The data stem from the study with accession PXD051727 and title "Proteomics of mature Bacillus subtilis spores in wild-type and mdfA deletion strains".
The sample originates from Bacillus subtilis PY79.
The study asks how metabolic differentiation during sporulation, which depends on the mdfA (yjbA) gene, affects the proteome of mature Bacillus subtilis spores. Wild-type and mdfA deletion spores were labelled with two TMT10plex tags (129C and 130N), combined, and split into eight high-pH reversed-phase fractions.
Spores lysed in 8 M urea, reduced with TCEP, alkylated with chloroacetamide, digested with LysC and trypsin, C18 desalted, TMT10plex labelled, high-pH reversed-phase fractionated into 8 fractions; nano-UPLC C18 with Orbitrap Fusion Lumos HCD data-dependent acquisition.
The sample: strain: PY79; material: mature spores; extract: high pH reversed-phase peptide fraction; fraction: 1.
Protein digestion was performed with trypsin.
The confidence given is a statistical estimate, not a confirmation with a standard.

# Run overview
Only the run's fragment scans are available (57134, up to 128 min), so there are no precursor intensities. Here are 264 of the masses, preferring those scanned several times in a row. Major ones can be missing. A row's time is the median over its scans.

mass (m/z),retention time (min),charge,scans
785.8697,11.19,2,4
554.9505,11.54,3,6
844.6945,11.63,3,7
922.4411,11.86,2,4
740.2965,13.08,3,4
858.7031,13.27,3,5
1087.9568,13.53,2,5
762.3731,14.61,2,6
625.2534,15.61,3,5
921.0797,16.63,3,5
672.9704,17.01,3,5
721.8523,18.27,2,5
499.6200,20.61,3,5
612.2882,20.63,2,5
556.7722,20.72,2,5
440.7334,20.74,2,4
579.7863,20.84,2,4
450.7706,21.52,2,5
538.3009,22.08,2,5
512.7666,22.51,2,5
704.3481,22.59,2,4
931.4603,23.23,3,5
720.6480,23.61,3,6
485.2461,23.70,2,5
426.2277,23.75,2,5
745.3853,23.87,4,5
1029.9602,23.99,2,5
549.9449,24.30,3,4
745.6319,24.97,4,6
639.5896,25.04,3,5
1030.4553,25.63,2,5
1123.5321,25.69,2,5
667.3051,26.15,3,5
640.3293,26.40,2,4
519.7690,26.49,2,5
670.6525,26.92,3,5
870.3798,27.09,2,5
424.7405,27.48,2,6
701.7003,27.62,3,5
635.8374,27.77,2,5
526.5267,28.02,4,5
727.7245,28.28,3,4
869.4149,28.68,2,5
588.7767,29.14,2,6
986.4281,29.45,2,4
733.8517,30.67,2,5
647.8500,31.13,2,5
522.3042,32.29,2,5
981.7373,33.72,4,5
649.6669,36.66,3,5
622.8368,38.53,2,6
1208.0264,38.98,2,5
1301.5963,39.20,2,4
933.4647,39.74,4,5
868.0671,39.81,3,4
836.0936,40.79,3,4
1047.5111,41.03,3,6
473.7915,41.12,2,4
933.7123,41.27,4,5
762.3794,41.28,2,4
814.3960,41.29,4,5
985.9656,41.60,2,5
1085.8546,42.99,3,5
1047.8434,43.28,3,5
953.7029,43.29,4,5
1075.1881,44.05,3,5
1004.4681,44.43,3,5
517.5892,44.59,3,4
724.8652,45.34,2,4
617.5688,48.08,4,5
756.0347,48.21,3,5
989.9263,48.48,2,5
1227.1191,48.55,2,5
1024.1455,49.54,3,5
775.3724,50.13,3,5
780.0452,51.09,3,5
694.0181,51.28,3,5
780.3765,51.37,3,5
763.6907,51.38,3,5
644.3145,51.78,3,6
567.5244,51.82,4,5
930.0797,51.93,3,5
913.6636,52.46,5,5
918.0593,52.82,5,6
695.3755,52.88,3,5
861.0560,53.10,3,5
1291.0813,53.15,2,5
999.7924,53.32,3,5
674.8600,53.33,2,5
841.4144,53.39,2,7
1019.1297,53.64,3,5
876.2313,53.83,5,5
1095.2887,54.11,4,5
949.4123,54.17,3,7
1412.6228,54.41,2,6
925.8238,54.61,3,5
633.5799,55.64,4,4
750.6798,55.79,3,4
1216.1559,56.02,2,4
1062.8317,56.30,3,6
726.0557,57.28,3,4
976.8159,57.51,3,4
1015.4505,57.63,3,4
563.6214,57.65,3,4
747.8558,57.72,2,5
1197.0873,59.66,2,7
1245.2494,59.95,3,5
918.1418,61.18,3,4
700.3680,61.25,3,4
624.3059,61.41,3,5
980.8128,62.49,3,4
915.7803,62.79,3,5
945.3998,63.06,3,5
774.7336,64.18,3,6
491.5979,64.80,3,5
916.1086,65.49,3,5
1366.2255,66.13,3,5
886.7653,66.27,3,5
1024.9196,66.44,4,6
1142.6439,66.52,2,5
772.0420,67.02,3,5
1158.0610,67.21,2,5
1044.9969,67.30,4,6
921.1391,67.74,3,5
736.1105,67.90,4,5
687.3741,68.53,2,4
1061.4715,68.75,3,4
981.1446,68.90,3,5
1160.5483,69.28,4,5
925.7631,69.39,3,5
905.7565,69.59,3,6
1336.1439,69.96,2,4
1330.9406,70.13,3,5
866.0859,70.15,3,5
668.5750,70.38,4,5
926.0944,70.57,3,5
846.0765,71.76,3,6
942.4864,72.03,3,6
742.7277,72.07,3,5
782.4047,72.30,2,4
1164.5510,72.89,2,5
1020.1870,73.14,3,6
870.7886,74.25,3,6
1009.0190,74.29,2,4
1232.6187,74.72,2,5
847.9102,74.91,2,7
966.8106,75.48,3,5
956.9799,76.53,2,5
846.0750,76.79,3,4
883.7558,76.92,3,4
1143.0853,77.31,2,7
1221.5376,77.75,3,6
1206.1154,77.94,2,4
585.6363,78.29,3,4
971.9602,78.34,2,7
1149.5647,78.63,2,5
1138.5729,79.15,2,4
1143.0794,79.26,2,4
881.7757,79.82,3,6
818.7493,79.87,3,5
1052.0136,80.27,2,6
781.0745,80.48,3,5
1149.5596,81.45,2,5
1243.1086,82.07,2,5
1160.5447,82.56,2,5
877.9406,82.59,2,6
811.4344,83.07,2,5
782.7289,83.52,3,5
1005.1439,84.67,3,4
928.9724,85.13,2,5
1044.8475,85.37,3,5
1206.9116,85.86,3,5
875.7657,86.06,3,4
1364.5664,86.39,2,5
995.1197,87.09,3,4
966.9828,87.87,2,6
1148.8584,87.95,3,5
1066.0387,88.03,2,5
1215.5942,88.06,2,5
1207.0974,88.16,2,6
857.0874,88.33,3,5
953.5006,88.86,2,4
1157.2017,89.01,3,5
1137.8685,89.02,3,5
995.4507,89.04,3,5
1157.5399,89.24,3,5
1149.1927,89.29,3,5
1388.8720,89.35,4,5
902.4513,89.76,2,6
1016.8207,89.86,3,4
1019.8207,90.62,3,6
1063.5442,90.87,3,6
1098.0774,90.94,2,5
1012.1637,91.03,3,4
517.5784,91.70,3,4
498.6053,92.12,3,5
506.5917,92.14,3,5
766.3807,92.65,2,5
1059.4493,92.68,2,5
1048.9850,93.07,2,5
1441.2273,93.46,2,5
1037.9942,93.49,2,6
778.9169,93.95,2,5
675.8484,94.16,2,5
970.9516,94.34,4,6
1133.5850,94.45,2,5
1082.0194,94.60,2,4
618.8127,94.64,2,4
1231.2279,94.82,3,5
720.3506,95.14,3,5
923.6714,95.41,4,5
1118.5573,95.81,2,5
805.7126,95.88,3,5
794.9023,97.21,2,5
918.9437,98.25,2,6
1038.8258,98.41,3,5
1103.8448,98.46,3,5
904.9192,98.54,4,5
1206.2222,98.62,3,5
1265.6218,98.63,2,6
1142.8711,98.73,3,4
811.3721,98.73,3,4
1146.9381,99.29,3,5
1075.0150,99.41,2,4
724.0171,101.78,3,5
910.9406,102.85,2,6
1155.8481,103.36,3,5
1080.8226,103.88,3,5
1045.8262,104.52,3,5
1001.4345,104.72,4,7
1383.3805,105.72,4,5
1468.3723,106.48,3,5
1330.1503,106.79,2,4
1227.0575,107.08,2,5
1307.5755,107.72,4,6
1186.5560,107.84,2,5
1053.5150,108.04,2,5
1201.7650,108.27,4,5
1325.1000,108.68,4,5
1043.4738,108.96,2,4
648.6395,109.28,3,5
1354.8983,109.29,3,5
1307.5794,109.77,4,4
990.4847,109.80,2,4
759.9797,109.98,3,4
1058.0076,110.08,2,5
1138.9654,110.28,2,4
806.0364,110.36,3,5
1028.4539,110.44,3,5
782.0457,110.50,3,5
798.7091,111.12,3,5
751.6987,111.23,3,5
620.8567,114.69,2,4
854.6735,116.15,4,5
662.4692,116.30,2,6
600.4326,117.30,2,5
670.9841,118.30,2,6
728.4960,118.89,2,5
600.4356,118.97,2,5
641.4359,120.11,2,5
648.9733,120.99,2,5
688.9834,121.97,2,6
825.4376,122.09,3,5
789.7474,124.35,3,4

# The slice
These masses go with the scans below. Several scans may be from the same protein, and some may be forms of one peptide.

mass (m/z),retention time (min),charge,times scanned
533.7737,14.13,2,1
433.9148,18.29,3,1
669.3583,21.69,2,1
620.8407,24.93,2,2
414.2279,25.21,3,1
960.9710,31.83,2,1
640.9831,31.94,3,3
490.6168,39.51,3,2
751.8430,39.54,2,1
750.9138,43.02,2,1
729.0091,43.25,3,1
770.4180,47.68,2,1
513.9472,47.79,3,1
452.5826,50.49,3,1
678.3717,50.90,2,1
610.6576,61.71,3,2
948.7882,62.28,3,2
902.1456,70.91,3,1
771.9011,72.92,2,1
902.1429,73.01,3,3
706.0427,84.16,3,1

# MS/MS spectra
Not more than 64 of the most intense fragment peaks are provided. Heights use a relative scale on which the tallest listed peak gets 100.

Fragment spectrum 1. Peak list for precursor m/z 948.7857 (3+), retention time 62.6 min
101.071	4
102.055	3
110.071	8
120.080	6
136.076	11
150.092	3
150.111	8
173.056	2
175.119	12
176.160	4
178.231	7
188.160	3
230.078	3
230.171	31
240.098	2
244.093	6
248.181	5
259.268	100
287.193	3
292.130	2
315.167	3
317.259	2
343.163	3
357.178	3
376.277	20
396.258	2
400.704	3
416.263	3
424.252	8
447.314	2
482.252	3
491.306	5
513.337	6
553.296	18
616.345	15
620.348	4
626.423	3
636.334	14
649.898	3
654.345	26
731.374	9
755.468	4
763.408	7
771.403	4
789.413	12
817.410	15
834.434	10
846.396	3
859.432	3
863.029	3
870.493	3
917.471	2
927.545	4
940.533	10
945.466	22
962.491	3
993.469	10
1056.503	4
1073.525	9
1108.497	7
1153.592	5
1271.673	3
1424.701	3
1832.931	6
Peptide: (+229.16)-GHETYQQIGNETFDFDDAEVAAR via the M+2 peak, highly likely
From: UDP-N-acetylmuramoyl-L-alanyl-D-glutamate--2,6-diaminopimelate ligase (murE, Q03523)
Fragment matches:
101.07,immonium Q
102.06,immonium E
110.07,immonium H
120.08,immonium F
136.08,immonium Y
175.12,y1
230.17,cleaved tag
287.19,b1
396.26,a2
416.26,y4
424.25,b2
553.30,b3
616.35,y6
636.33,b4-H2O
654.35,b4
731.37,y7
789.41,a5
817.41,b5
846.40,y8
917.47,a6
945.47,b6
993.47,y9
1056.50,b7-NH3
1073.53,b7
1108.50,y10

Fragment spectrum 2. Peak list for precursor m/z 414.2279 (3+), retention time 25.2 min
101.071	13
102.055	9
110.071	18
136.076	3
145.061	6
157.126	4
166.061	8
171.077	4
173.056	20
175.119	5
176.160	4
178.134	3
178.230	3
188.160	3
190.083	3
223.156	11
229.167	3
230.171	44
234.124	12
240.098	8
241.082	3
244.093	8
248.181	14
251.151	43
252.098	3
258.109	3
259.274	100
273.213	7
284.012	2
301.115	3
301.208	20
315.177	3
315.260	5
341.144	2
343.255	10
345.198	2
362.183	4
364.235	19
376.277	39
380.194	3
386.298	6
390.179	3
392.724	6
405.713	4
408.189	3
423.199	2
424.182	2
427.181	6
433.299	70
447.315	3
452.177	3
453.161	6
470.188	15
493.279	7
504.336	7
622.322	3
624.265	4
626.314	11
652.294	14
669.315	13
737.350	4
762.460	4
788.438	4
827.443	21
Peptide: LHLEEDAGK(+229.16), almost certain
From: Aspartyl/glutamyl-tRNA(Asn/Gln) amidotransferase subunit B (gatB, O30509)
Fragment matches:
102.06,immonium E
110.07,immonium H
223.16,a2
230.17,cleaved tag
244.09,internal-DAG
251.15,b2
362.18,internal-HLE-H2O
364.24,b3
376.28,y1
380.19,internal-HLE
433.30,y2
493.28,b4
504.34,y3
622.32,b5
737.35,b6

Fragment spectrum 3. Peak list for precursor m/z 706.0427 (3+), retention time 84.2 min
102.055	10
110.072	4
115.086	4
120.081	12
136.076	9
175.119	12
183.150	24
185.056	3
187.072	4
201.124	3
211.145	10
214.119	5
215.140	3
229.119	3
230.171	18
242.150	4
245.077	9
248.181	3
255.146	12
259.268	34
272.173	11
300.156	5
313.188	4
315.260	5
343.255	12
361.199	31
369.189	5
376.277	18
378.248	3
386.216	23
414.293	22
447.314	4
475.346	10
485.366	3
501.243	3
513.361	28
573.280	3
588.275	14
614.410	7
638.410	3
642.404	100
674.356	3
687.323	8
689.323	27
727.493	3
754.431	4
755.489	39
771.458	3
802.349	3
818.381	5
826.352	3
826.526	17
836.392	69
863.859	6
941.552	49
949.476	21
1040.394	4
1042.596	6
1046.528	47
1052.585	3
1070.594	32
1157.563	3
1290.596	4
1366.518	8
Peptide: (+229.16)-IAVELADEPIFTSDNPR, almost certain
From: UDP-N-acetylmuramoyl-L-alanyl-D-glutamate--2,6-diaminopimelate ligase (murE, Q03523)
Fragment matches:
102.06,immonium E
120.08,immonium F
175.12,y1
183.15,internal-PI-CO
187.07,internal-AD
201.12,internal-VE-CO
211.15,internal-PI
229.12,internal-VE
230.17,cleaved tag
245.08,internal-DE
255.15,y2-NH3
272.17,y2
300.16,internal-AVE
315.26,a1
343.26,b1
369.19,y3-NH3
386.22,y3
414.29,b2
485.37,a3
501.24,y4
513.36,b3
588.28,y5
614.41,a4
642.40,b4
689.32,y6
727.49,a5
755.49,b5
818.38,y7-H2O
826.53,b6
836.39,y7
941.55,b7
949.48,y8
1042.60,a8
1046.53,y9
1052.59,b8-H2O
1070.59,b8
1157.56,y10-H2O
1290.60,y11

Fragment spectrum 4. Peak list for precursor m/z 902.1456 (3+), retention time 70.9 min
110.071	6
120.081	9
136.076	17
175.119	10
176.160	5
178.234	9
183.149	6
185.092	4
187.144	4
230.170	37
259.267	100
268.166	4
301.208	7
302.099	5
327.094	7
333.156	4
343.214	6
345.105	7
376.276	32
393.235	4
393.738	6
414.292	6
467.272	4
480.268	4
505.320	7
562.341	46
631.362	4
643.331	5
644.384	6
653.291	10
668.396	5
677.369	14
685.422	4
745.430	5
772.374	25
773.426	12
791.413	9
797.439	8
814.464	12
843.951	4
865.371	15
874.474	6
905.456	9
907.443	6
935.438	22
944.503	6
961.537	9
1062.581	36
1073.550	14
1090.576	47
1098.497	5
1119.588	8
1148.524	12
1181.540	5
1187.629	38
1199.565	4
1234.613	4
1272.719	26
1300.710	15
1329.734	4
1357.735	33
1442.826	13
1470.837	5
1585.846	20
Peptide: (+229.16)-AIRDEFEPIGLN(+0.98)TLNNN(+0.98)GEK(+229.16), almost certain
From: Protein hit (hit, O07513)
Fragment matches:
120.08,immonium F
230.17,cleaved tag
268.17,internal-PIG
301.21,b1
302.10,internal-N(+0.98)GE
343.21,b4(2+)
376.28,y1
414.29,b2
505.32,y2
562.34,y3
668.40,b4-NH3
677.37,y4
685.42,b4
791.41,y5
797.44,b5-NH3
814.46,b5
843.95,b13(2+)
905.46,y6
944.50,b6-NH3
961.54,b6
1062.58,a7
1073.55,b7-NH3
1090.58,b7
1119.59,y8
1187.63,b8
1234.61,y9
1272.72,a9
1300.71,b9
1329.73,a10
1357.74,b10
1585.85,b12

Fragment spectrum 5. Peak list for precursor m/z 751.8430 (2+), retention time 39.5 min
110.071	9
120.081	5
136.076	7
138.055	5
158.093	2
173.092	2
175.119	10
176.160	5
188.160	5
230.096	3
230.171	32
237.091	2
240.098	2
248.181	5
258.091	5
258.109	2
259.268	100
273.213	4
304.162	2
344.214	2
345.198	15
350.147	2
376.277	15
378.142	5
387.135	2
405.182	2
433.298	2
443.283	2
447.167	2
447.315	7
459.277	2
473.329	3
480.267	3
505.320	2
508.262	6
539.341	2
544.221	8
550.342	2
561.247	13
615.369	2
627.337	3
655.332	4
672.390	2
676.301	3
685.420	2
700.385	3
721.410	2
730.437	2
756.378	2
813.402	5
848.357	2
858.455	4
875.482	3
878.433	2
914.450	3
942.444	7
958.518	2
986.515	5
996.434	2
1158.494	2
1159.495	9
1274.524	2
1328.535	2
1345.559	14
Peptide: (+229.16)-DYFTGEPC(+57.02)ER, almost certain
From: tRNA uridine(34) hydroxylase (trhO, O31457)
Fragment matches:
120.08,immonium F
136.08,immonium Y
158.09,y1-NH3
175.12,y1
230.17,cleaved tag
304.16,y2
345.20,b1
387.14,internal-EPC(+57.02)
447.17,y3-NH3
480.27,a2
508.26,b2
544.22,y4-NH3
561.25,y4
627.34,a3
655.33,b3
756.38,b4
813.40,b5
848.36,y7
914.45,a6
942.44,b6
1158.49,y9

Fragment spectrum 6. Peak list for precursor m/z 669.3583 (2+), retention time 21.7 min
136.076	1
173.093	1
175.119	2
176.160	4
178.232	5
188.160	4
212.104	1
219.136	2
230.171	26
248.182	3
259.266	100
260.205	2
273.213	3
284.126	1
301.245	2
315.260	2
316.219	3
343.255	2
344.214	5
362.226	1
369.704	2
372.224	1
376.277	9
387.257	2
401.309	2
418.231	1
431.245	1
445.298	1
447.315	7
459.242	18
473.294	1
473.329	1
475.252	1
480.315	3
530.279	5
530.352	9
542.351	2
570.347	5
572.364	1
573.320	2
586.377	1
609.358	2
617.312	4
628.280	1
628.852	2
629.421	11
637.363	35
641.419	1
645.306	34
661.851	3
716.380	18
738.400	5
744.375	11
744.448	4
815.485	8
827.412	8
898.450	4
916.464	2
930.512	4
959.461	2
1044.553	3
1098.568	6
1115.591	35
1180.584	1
Peptide: (+229.16)-NDADVM(+15.99)AK(+229.16), almost certain
From: UDP-N-acetylmuramoyl-L-alanyl-D-glutamate--2,6-diaminopimelate ligase (murE, Q03523)
Fragment matches:
230.17,cleaved tag
316.22,a1
344.21,b1
376.28,y1
431.25,a2
447.32,y2
459.24,b2
530.28,b3
530.35,y3-CH4SO
617.31,a4
628.28,b4-NH3
629.42,y4-CH4SO
637.36,precursor-CH4SO(2+)
645.31,b4
716.38,a5
744.38,b5
744.45,y5-CH4SO
815.49,y6-CH4SO
827.41,b6-CH4SO
898.45,b7-CH4SO
930.51,y7-CH4SO

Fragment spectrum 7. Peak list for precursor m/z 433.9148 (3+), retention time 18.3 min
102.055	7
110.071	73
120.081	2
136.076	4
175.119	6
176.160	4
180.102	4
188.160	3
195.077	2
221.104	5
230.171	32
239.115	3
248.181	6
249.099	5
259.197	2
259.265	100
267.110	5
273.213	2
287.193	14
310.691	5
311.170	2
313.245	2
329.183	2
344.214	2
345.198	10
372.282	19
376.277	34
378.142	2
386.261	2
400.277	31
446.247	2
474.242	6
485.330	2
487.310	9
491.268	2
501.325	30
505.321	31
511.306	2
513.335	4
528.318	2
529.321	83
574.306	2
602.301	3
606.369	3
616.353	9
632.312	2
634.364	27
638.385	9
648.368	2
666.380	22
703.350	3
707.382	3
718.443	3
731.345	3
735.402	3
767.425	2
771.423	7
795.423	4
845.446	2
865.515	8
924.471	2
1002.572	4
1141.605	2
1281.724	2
Peptide: (+229.16)-GLEHEEK(+229.16), almost certain
From: Aspartyl/glutamyl-tRNA(Asn/Gln) amidotransferase subunit B (gatB, O30509)
Fragment matches:
102.06,immonium E
110.07,immonium H
230.17,cleaved tag
239.12,internal-EH-CO
249.10,internal-EH-H2O
259.20,a1
267.11,internal-EH
287.19,b1
372.28,a2
376.28,y1
400.28,b2
487.31,y2-H2O
501.33,a3
505.32,y2
511.31,b3-H2O
529.32,b3
616.35,y3-H2O
634.36,y3
638.39,a4
648.37,b4-H2O
666.38,b4
767.43,a5
771.42,y4
795.42,b5
924.47,b6

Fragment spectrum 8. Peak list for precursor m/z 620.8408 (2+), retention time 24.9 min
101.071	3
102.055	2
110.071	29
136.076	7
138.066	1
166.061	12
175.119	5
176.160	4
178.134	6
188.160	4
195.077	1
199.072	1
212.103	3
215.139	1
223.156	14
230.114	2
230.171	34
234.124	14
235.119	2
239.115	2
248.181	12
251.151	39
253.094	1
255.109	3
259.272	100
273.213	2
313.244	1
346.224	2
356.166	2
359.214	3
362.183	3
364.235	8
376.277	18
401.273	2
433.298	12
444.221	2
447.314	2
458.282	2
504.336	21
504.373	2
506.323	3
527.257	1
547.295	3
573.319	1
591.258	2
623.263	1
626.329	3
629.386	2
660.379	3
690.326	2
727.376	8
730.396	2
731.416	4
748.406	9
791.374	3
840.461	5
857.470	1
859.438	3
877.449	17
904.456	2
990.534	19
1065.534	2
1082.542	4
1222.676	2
Same neutral mass as scan 2, at another charge and at about the same time. The peaks in common include scan 2's b2, b3, y1, y2 and y3.
Peptide: LHLEEDAGK(+229.16), almost certain
From: Aspartyl/glutamyl-tRNA(Asn/Gln) amidotransferase subunit B (gatB, O30509)
Fragment matches:
102.06,immonium E
110.07,immonium H
223.16,a2
230.17,cleaved tag
251.15,b2
346.22,b3-H2O
364.24,b3
376.28,y1
433.30,y2
504.34,y3
730.40,y5-H2O
748.41,y5
859.44,y6-H2O
877.45,y6
990.53,y7

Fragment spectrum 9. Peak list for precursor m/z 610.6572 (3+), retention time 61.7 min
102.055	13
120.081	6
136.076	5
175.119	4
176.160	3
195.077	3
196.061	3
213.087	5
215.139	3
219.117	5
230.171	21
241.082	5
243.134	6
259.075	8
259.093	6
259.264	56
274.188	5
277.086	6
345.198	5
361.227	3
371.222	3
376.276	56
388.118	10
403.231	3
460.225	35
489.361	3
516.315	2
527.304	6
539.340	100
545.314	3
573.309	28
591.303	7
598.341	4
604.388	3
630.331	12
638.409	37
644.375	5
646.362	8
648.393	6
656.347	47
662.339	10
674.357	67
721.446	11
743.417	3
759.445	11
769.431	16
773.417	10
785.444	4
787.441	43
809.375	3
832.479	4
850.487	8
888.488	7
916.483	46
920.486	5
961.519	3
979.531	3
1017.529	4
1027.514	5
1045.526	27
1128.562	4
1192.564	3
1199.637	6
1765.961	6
Peptide: (+229.16)-DDLTLEEM(+15.99)VYK(+229.16), almost certain
From: Protein IolH (iolH, P42418)
Fragment matches:
102.06,immonium E
136.08,immonium Y
215.14,internal-LT
230.17,cleaved tag
241.08,internal-EE-H2O
243.13,internal-LE
259.08,internal-EM(+15.99)-H2O
259.09,internal-EE
277.09,internal-EM(+15.99)
345.20,b1
376.28,y1
460.23,b2
539.34,y2
545.31,a3
573.31,b3
638.41,y3
646.36,a4
656.35,b4-H2O
674.36,b4
721.45,y4-CH4SO
759.45,a5
769.43,b5-H2O
785.44,y4
787.44,b5
850.49,y5-CH4SO
888.49,a6
916.48,b6
979.53,y6-CH4SO
1017.53,a7
1027.51,b7-H2O
1045.53,b7
1128.56,b8-CH4SO
1192.56,b8

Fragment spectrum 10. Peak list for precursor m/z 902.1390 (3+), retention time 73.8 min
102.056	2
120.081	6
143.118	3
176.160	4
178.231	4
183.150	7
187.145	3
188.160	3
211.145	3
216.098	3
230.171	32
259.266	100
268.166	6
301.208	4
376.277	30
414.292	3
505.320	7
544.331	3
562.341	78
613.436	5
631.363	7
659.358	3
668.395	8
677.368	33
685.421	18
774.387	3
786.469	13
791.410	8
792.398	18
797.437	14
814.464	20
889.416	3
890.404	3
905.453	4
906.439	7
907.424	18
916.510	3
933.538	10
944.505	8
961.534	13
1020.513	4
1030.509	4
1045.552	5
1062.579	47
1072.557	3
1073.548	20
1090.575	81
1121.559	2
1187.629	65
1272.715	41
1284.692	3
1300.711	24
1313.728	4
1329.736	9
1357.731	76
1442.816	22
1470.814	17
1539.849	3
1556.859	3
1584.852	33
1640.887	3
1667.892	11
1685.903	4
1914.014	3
Same precursor as scan 4, but 3 min later. A modification may sit on another residue here, which would move the fragments between the two sites. Shared peaks include scan 4's b8, b9, b10, y1, y2, y3, y4 and y5.
Peptide: (+229.16)-AIRDEFEPIGLNTLN(+0.98)NN(+0.98)GEK(+229.16), more likely than not; (+229.16)-AIRDEFEPIGLNTLNN(+0.98)N(+0.98)GEK(+229.16), less likely
These differ only in where the modification sits.
From: Protein hit (hit, O07513)
Fragment matches, assuming the first:
102.06,immonium E
120.08,immonium F
183.15,internal-PI-CO
211.15,internal-PI
216.10,internal-NT
230.17,cleaved tag
268.17,internal-PIG
301.21,b1
376.28,y1
414.29,b2
505.32,y2
544.33,y3-H2O
562.34,y3
659.36,y4-H2O
668.40,b4-NH3
677.37,y4
685.42,b4
774.39,y5-NH3
786.47,a5
791.41,y5
797.44,b5-NH3
814.46,b5
889.42,y6-NH3
906.44,y6
933.54,a6
944.51,b6-NH3
961.53,b6
1062.58,a7
1072.56,b7-H2O
1073.55,b7-NH3
1090.58,b7
1187.63,b8
1272.72,a9
1300.71,b9
1329.74,a10
1357.73,b10
1442.82,a11
1470.81,b11
1556.86,a12
1584.85,b12
1667.89,b13-H2O
1685.90,b13
1914.01,b15

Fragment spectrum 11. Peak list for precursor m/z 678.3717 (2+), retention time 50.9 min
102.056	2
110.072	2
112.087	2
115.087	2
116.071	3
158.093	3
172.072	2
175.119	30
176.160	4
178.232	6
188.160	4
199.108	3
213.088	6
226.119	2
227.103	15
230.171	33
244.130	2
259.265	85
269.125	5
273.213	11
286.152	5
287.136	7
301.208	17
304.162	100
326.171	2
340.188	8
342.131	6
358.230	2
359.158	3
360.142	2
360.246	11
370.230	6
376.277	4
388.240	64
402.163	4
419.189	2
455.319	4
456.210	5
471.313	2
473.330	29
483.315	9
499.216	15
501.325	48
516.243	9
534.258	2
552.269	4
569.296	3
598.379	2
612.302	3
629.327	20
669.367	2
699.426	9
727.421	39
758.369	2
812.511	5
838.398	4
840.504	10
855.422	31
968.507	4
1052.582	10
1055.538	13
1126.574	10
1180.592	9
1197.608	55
Peptide: (+229.16)-ASIPELPDER, almost certain
From: Aspartyl/glutamyl-tRNA(Asn/Gln) amidotransferase subunit B (gatB, O30509)
Fragment matches:
102.06,immonium E
112.09,immonium R-NH3
158.09,y1-NH3
175.12,y1
199.11,internal-PE-CO
213.09,internal-PD
227.10,internal-PE
230.17,cleaved tag
273.21,a1
286.15,y2-H2O
287.14,y2-NH3
301.21,b1
304.16,y2
326.17,internal-LPD
340.19,internal-IPE
342.13,internal-PDE
360.25,a2
370.23,b2-H2O
388.24,b2
402.16,y3-NH3
419.19,y3
473.33,a3
483.32,b3-H2O
499.22,y4-NH3
501.33,b3
516.24,y4
552.27,internal-PELPD
598.38,b4
612.30,y5-NH3
629.33,y5
669.37,precursor-H2O(2+)
699.43,a5
727.42,b5
758.37,y6
812.51,a6
838.40,y7-NH3
840.50,b6
855.42,y7
968.51,y8
1052.58,b8
1055.54,y9

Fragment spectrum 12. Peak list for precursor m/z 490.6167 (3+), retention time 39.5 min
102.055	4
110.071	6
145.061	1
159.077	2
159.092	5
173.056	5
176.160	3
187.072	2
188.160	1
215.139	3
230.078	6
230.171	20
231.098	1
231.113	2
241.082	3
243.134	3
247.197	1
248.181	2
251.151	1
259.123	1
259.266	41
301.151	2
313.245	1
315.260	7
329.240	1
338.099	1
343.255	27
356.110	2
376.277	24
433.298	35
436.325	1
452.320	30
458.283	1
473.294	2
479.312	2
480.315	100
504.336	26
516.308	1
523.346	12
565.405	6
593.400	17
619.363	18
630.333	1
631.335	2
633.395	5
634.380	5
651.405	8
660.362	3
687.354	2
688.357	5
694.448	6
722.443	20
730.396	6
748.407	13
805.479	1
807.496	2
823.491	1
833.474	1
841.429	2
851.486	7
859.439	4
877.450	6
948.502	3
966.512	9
Against scan 8, this peptide measures about 229.16 Da heavier. The peaks in common include scan 8's y1, y2, y3, y5 and y6. Moved by the same mass: that scan's b2 to 480.32, b3 to 593.40.
Peptide: (+229.16)-LHLEEDAGK(+229.16), almost certain
From: Aspartyl/glutamyl-tRNA(Asn/Gln) amidotransferase subunit B (gatB, O30509)
Fragment matches:
102.06,immonium E
110.07,immonium H
159.08,internal-DA-CO
187.07,internal-DA
215.14,internal-LE-CO
230.17,cleaved tag
243.13,internal-LE
251.15,internal-HL
315.26,a1
343.26,b1
376.28,y1
433.30,y2
452.32,a2
480.32,b2
504.34,y3
565.41,a3
593.40,b3
619.36,y4
694.45,a4
722.44,b4
730.40,y5-H2O
748.41,y5
823.49,a5
833.47,b5-H2O
851.49,b5
859.44,y6-H2O
877.45,y6
948.50,b6-H2O
966.51,b6

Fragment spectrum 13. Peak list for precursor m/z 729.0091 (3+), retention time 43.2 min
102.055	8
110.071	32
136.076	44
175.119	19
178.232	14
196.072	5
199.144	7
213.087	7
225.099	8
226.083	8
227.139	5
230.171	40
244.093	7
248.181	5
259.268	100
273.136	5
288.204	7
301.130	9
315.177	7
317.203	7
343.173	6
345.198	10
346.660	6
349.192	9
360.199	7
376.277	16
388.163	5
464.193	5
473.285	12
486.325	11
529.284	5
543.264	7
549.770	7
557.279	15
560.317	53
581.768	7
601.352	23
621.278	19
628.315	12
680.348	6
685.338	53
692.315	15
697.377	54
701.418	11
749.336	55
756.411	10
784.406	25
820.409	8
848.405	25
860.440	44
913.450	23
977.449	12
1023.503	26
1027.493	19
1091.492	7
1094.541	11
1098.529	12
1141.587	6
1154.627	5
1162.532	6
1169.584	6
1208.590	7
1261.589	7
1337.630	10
Peptide: (+229.16)-DM(+15.99)EAGVENAYYHSIANR, almost certain
From: UDP-N-acetylmuramoyl-L-alanyl-D-glutamate--2,6-diaminopimelate ligase (murE, Q03523)
Fragment matches:
102.06,immonium E
110.07,immonium H
136.08,immonium Y
175.12,y1
225.10,internal-HS
226.08,internal-EN-H2O
230.17,cleaved tag
244.09,internal-EN
273.14,internal-YH-CO
301.13,internal-YH
317.20,a1
343.17,y3-NH3
345.20,b1
349.19,y6(2+)
360.20,y3
388.16,internal-YHS
464.19,internal-YYH
473.29,y4
557.28,b3-CH4SO
560.32,y5
621.28,b3
628.32,b4-CH4SO
680.35,y6-NH3
685.34,b5-CH4SO
692.32,b4
697.38,y6
749.34,b5
784.41,b6-CH4SO
820.41,a6
848.41,b6
860.44,y7
913.45,b7-CH4SO
977.45,b7
1023.50,y8
1027.49,b8-CH4SO
1091.49,b8
1094.54,y9
1098.53,b9-CH4SO
1162.53,b9
1208.59,y10
1261.59,b10-CH4SO
1337.63,y11

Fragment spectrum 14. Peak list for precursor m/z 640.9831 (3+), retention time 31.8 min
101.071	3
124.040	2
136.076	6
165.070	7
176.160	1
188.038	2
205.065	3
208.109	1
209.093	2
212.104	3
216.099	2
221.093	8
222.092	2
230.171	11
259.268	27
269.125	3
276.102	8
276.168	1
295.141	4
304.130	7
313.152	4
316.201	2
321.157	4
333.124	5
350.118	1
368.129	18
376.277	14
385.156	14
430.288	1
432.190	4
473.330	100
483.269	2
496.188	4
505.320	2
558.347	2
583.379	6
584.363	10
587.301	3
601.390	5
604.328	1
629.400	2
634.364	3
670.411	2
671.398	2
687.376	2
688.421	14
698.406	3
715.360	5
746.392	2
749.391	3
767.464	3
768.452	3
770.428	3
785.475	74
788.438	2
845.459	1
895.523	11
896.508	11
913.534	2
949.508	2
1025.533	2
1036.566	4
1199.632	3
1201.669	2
Peptide: (+229.16)-NENQPC(+57.02)SLDEEK(+229.16), highly likely
From: Putative lipoprotein YvcA (yvcA, O06965)
Fragment matches:
101.07,immonium Q
230.17,cleaved tag
376.28,y1
505.32,y2
587.30,b3
634.36,y3
715.36,b4
749.39,y4
949.51,y6

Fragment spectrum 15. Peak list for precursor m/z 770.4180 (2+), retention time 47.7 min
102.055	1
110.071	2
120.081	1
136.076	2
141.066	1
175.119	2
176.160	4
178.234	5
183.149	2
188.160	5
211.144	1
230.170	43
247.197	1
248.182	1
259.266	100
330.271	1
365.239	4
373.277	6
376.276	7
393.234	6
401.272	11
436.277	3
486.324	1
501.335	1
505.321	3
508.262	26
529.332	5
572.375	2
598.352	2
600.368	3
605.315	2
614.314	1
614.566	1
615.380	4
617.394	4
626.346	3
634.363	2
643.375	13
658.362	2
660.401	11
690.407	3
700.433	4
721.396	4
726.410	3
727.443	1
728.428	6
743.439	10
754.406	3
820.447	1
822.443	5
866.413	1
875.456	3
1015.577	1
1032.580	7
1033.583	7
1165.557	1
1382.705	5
Peptide: (+229.16)-YDPLTSEEK(+229.16), almost certain
From: Protein IolH (iolH, P42418)
Fragment matches:
102.06,immonium E
136.08,immonium Y
230.17,cleaved tag
365.24,a1
376.28,y1
393.23,b1
505.32,y2
508.26,b2
605.32,b3
634.36,y3
721.40,y4
822.44,y5
1032.58,y7
1033.58,y7 isotope

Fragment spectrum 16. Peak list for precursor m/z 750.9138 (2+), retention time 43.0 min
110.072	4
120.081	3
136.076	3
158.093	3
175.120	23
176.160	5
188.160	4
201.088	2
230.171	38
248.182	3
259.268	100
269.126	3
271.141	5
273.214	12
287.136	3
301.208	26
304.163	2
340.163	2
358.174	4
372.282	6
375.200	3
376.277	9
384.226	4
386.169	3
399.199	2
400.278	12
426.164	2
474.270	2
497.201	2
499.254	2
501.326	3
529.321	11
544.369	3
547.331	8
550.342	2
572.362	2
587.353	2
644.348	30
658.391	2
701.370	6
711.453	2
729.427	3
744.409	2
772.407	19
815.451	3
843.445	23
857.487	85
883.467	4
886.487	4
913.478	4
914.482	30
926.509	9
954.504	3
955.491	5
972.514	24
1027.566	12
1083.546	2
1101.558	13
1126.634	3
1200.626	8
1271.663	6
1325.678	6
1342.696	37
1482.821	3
Peptide: (+229.16)-AVEN(+0.98)GAAAIVAER, almost certain
From: UDP-N-acetylmuramoyl-L-alanyl-D-glutamate--2,6-diaminopimelate ligase (murE, Q03523)
Fragment matches:
158.09,y1-NH3
175.12,y1
201.09,internal-AE
230.17,cleaved tag
271.14,internal-GAAA
273.21,a1
287.14,y2-NH3
301.21,b1
304.16,y2
358.17,y3-NH3
372.28,a2
375.20,y3
400.28,b2
474.27,y4
501.33,a3
529.32,b3
587.35,y5
644.35,b4
658.39,y6
701.37,b5
729.43,y7
744.41,a6
772.41,b6
815.45,a7
843.45,b7
857.49,y9
886.49,a8
914.48,b8
954.50,y10-H2O
955.49,y10-NH3
972.51,y10
1027.57,b9
1083.55,y11-H2O
1101.56,y11
1126.63,b10
1200.63,y12

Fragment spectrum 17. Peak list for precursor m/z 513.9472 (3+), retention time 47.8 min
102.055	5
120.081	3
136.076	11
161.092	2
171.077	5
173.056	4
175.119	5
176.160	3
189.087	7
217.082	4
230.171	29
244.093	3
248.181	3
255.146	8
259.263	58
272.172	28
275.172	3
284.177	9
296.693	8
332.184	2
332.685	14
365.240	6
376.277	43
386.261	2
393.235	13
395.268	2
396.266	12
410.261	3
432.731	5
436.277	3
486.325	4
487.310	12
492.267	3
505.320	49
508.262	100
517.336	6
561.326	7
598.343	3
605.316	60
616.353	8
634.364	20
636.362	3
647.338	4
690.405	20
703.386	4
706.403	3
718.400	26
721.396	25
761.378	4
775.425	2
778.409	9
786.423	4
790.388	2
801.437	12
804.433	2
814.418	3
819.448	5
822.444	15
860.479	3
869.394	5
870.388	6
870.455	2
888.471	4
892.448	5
Same neutral mass as scan 15, at another charge and at about the same time. Shared peaks include scan 15's b1, b2, b3, y1, y2, y3, y4 and y5.
Peptide: (+229.16)-YDPLTSEEK(+229.16), almost certain
From: Protein IolH (iolH, P42418)
Fragment matches:
102.06,immonium E
136.08,immonium Y
161.09,internal-TS-CO
171.08,internal-TS-H2O
189.09,internal-TS
217.08,internal-SE
230.17,cleaved tag
365.24,a1
376.28,y1
393.24,b1
487.31,y2-H2O
505.32,y2
508.26,b2
605.32,b3
616.35,y3-H2O
634.36,y3
690.41,a4
703.39,y4-H2O
718.40,b4
721.40,y4
801.44,b5-H2O
804.43,y5-H2O
819.45,b5
822.44,y5
888.47,b6-H2O

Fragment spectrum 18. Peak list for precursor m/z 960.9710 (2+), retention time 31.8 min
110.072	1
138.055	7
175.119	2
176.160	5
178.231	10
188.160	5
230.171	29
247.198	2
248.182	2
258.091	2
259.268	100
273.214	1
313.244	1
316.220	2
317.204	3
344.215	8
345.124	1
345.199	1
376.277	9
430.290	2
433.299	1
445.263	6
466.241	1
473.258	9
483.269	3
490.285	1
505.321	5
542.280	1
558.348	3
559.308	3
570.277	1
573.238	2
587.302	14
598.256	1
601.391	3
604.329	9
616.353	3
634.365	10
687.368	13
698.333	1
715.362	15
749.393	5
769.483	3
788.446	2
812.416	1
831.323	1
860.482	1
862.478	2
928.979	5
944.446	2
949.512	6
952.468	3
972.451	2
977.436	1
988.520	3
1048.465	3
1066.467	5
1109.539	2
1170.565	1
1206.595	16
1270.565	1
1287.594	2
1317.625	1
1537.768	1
Same neutral mass as scan 14, in a different charge state and at about the same time. Recurring here: scan 14's b3, b4, y1, y2, y3, y4 and y6.
Peptide: (+229.16)-NENQPC(+57.02)SLDEEK(+229.16), almost certain
From: Putative lipoprotein YvcA (yvcA, O06965)
Fragment matches:
230.17,cleaved tag
316.22,a1
344.22,b1
345.12,internal-PC(+57.02)S
376.28,y1
445.26,a2
473.26,b2
505.32,y2
559.31,a3
570.28,b3-NH3
573.24,internal-PC(+57.02)SLD
587.30,b3
616.35,y3-H2O
634.37,y3
687.37,a4
698.33,b4-NH3
715.36,b4
749.39,y4
812.42,b5
862.48,y5
944.45,a6
949.51,y6
952.47,precursor-NH3(2+)
972.45,b6
1109.54,y7
1206.60,y8
1270.57,b9-NH3
1287.59,b9
1317.63,y9-NH3

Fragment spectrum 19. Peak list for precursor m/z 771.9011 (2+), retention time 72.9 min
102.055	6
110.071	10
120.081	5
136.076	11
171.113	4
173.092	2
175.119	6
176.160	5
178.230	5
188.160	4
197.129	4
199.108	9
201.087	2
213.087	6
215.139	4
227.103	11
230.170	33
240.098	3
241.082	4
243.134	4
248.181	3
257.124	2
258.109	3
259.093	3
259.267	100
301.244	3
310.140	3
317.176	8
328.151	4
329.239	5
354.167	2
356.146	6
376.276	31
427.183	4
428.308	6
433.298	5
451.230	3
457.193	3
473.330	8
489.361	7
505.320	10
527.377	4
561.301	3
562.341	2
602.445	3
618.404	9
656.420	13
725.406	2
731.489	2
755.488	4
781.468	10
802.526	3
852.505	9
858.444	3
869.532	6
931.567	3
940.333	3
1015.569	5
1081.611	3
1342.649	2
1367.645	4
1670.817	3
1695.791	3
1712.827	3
Peptide: TPEEAYAYLEK(+229.16), almost certain
From: Aspartyl/glutamyl-tRNA(Asn/Gln) amidotransferase subunit B (gatB, O30509)
Fragment matches:
102.06,immonium E
136.08,immonium Y
171.11,a2
199.11,b2
230.17,cleaved tag
310.14,b3-H2O
328.15,b3
356.15,internal-PEE
376.28,y1
427.18,internal-PEEA
457.19,b4
505.32,y2
618.40,y3
781.47,y4
852.51,y5
1015.57,y6

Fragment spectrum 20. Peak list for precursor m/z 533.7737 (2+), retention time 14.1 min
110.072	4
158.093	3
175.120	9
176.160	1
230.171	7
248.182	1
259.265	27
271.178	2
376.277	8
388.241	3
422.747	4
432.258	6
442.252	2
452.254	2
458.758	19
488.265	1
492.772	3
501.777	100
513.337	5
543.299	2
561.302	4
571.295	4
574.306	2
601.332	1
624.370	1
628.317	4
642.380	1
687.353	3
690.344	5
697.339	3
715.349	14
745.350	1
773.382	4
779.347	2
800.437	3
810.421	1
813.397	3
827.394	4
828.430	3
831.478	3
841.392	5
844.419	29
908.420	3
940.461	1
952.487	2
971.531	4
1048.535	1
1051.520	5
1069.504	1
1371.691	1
Peptide: (+229.16)-M(+15.99)EEGSLR, highly likely
From: Aspartyl/glutamyl-tRNA(Asn/Gln) amidotransferase subunit B (gatB, O30509)
Fragment matches:
158.09,y1-NH3
175.12,y1
230.17,cleaved tag
271.18,y2-NH3
432.26,y4
442.25,b2-CH4SO
501.78,precursor-CH4SO(2+)
561.30,y5
571.30,b3-CH4SO
628.32,b4-CH4SO
690.34,y6
715.35,b5-CH4SO
779.35,b5
828.43,b6-CH4SO

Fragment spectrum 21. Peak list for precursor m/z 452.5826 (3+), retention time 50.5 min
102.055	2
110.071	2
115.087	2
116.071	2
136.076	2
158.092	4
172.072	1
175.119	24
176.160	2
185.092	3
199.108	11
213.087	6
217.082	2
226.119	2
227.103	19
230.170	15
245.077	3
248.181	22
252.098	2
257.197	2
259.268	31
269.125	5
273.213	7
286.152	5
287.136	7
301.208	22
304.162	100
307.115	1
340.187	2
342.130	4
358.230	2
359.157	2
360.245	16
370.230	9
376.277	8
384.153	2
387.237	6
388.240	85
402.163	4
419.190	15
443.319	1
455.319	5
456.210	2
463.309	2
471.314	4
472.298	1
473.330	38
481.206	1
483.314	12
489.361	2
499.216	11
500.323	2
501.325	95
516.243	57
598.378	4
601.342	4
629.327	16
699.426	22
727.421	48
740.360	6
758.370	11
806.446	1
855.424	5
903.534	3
Same neutral mass as scan 11, in a different charge state and at about the same time. Shared peaks include scan 11's b5, y1, y2, y3, y4, y5, y6 and y7.
Peptide: (+229.16)-ASIPELPDER, almost certain
From: Aspartyl/glutamyl-tRNA(Asn/Gln) amidotransferase subunit B (gatB, O30509)
Fragment matches:
102.06,immonium E
158.09,y1-NH3
175.12,y1
185.09,internal-PD-CO
199.11,internal-PE-CO
213.09,internal-PD
217.08,internal-DE-CO
227.10,internal-PE
230.17,cleaved tag
245.08,internal-DE
273.21,a1
286.15,y2-H2O
287.14,y2-NH3
301.21,b1
304.16,y2
340.19,internal-IPE
342.13,internal-PDE
360.25,a2
370.23,b2-H2O
388.24,b2
402.16,y3-NH3
419.19,y3
473.33,a3
483.31,b3-H2O
499.22,y4-NH3
501.33,b3
516.24,y4
598.38,b4
629.33,y5
699.43,a5
727.42,b5
740.36,y6-H2O
758.37,y6
855.42,y7

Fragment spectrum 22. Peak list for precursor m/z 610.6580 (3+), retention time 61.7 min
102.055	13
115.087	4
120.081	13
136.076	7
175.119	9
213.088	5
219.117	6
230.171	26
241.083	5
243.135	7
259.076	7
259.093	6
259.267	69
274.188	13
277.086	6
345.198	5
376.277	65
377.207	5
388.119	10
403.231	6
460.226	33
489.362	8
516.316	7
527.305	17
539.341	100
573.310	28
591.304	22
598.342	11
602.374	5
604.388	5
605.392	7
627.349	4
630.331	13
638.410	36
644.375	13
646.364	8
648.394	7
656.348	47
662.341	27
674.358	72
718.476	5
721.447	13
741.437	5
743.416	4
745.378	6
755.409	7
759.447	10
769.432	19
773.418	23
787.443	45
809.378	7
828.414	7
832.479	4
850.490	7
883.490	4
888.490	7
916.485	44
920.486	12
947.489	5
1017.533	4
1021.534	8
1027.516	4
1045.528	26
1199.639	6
Same precursor as scan 9 and at about the same time. Shared peaks include scan 9's b3, b4, b5, b6, b7, y1, y2 and y3.
Peptide: (+229.16)-DDLTLEEM(+15.99)VYK(+229.16), almost certain
From: Protein IolH (iolH, P42418)
Fragment matches:
102.06,immonium E
136.08,immonium Y
230.17,cleaved tag
241.08,internal-EE-H2O
243.14,internal-LE
259.08,internal-EM(+15.99)-H2O
259.09,internal-EE
277.09,internal-EM(+15.99)
345.20,b1
376.28,y1
460.23,b2
539.34,y2
573.31,b3
638.41,y3
646.36,a4
656.35,b4-H2O
674.36,b4
721.45,y4-CH4SO
759.45,a5
769.43,b5-H2O
787.44,b5
850.49,y5-CH4SO
888.49,a6
916.49,b6
1017.53,a7
1027.52,b7-H2O
1045.53,b7

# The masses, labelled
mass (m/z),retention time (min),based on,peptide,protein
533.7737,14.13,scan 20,(+229.16)-M(+15.99)EEGSLR,gatB
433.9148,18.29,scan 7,(+229.16)-GLEHEEK(+229.16),gatB
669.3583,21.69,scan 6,(+229.16)-NDADVM(+15.99)AK(+229.16),murE
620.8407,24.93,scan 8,LHLEEDAGK(+229.16),gatB
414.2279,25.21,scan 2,LHLEEDAGK(+229.16),gatB
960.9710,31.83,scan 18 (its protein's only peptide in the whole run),(+229.16)-NENQPC(+57.02)SLDEEK(+229.16),yvcA (rests on one peptide)
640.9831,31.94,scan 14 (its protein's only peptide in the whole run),(+229.16)-NENQPC(+57.02)SLDEEK(+229.16),yvcA (rests on one peptide)
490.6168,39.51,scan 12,(+229.16)-LHLEEDAGK(+229.16),gatB
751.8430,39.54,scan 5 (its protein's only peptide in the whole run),(+229.16)-DYFTGEPC(+57.02)ER,trhO (rests on one peptide)
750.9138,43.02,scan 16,(+229.16)-AVEN(+0.98)GAAAIVAER,murE
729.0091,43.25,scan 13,(+229.16)-DM(+15.99)EAGVENAYYHSIANR,murE
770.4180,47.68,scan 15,(+229.16)-YDPLTSEEK(+229.16),iolH
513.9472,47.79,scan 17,(+229.16)-YDPLTSEEK(+229.16),iolH
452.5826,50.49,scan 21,(+229.16)-ASIPELPDER,gatB
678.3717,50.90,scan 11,(+229.16)-ASIPELPDER,gatB
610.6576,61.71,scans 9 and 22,(+229.16)-DDLTLEEM(+15.99)VYK(+229.16),iolH
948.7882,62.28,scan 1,(+229.16)-GHETYQQIGNETFDFDDAEVAAR via the M+2 peak,murE
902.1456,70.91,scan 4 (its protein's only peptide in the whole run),(+229.16)-AIRDEFEPIGLN(+0.98)TLNNN(+0.98)GEK(+229.16),hit (rests on one peptide)
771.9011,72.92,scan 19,TPEEAYAYLEK(+229.16),gatB
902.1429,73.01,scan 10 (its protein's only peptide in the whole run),(+229.16)-AIRDEFEPIGLNTLN(+0.98)NN(+0.98)GEK(+229.16) (site uncertain),hit (rests on one peptide)
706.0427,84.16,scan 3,(+229.16)-IAVELADEPIFTSDNPR,murE

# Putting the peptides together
- Scans 1, 3, 6, 13 and 16: 5 peptides of UDP-N-acetylmuramoyl-L-alanyl-D-glutamate--2,6-diaminopimelate ligase (murE, Q03523). These scans cover residues 57-69, 264-271, 395-411, 421-437 and 460-482 of its 494 residues.
- Scans 2, 7, 8, 11, 12, 19, 20 and 21: 5 peptides of Aspartyl/glutamyl-tRNA(Asn/Gln) amidotransferase subunit B (gatB, O30509). These scans cover residues 121-129, 160-170, 185-191, 224-230 and 291-300 of its 476 residues.
- Scans 9, 15, 17 and 22: 2 peptides of Protein IolH (iolH, P42418). These scans cover residues 12-22 and 115-123 of its 289 residues.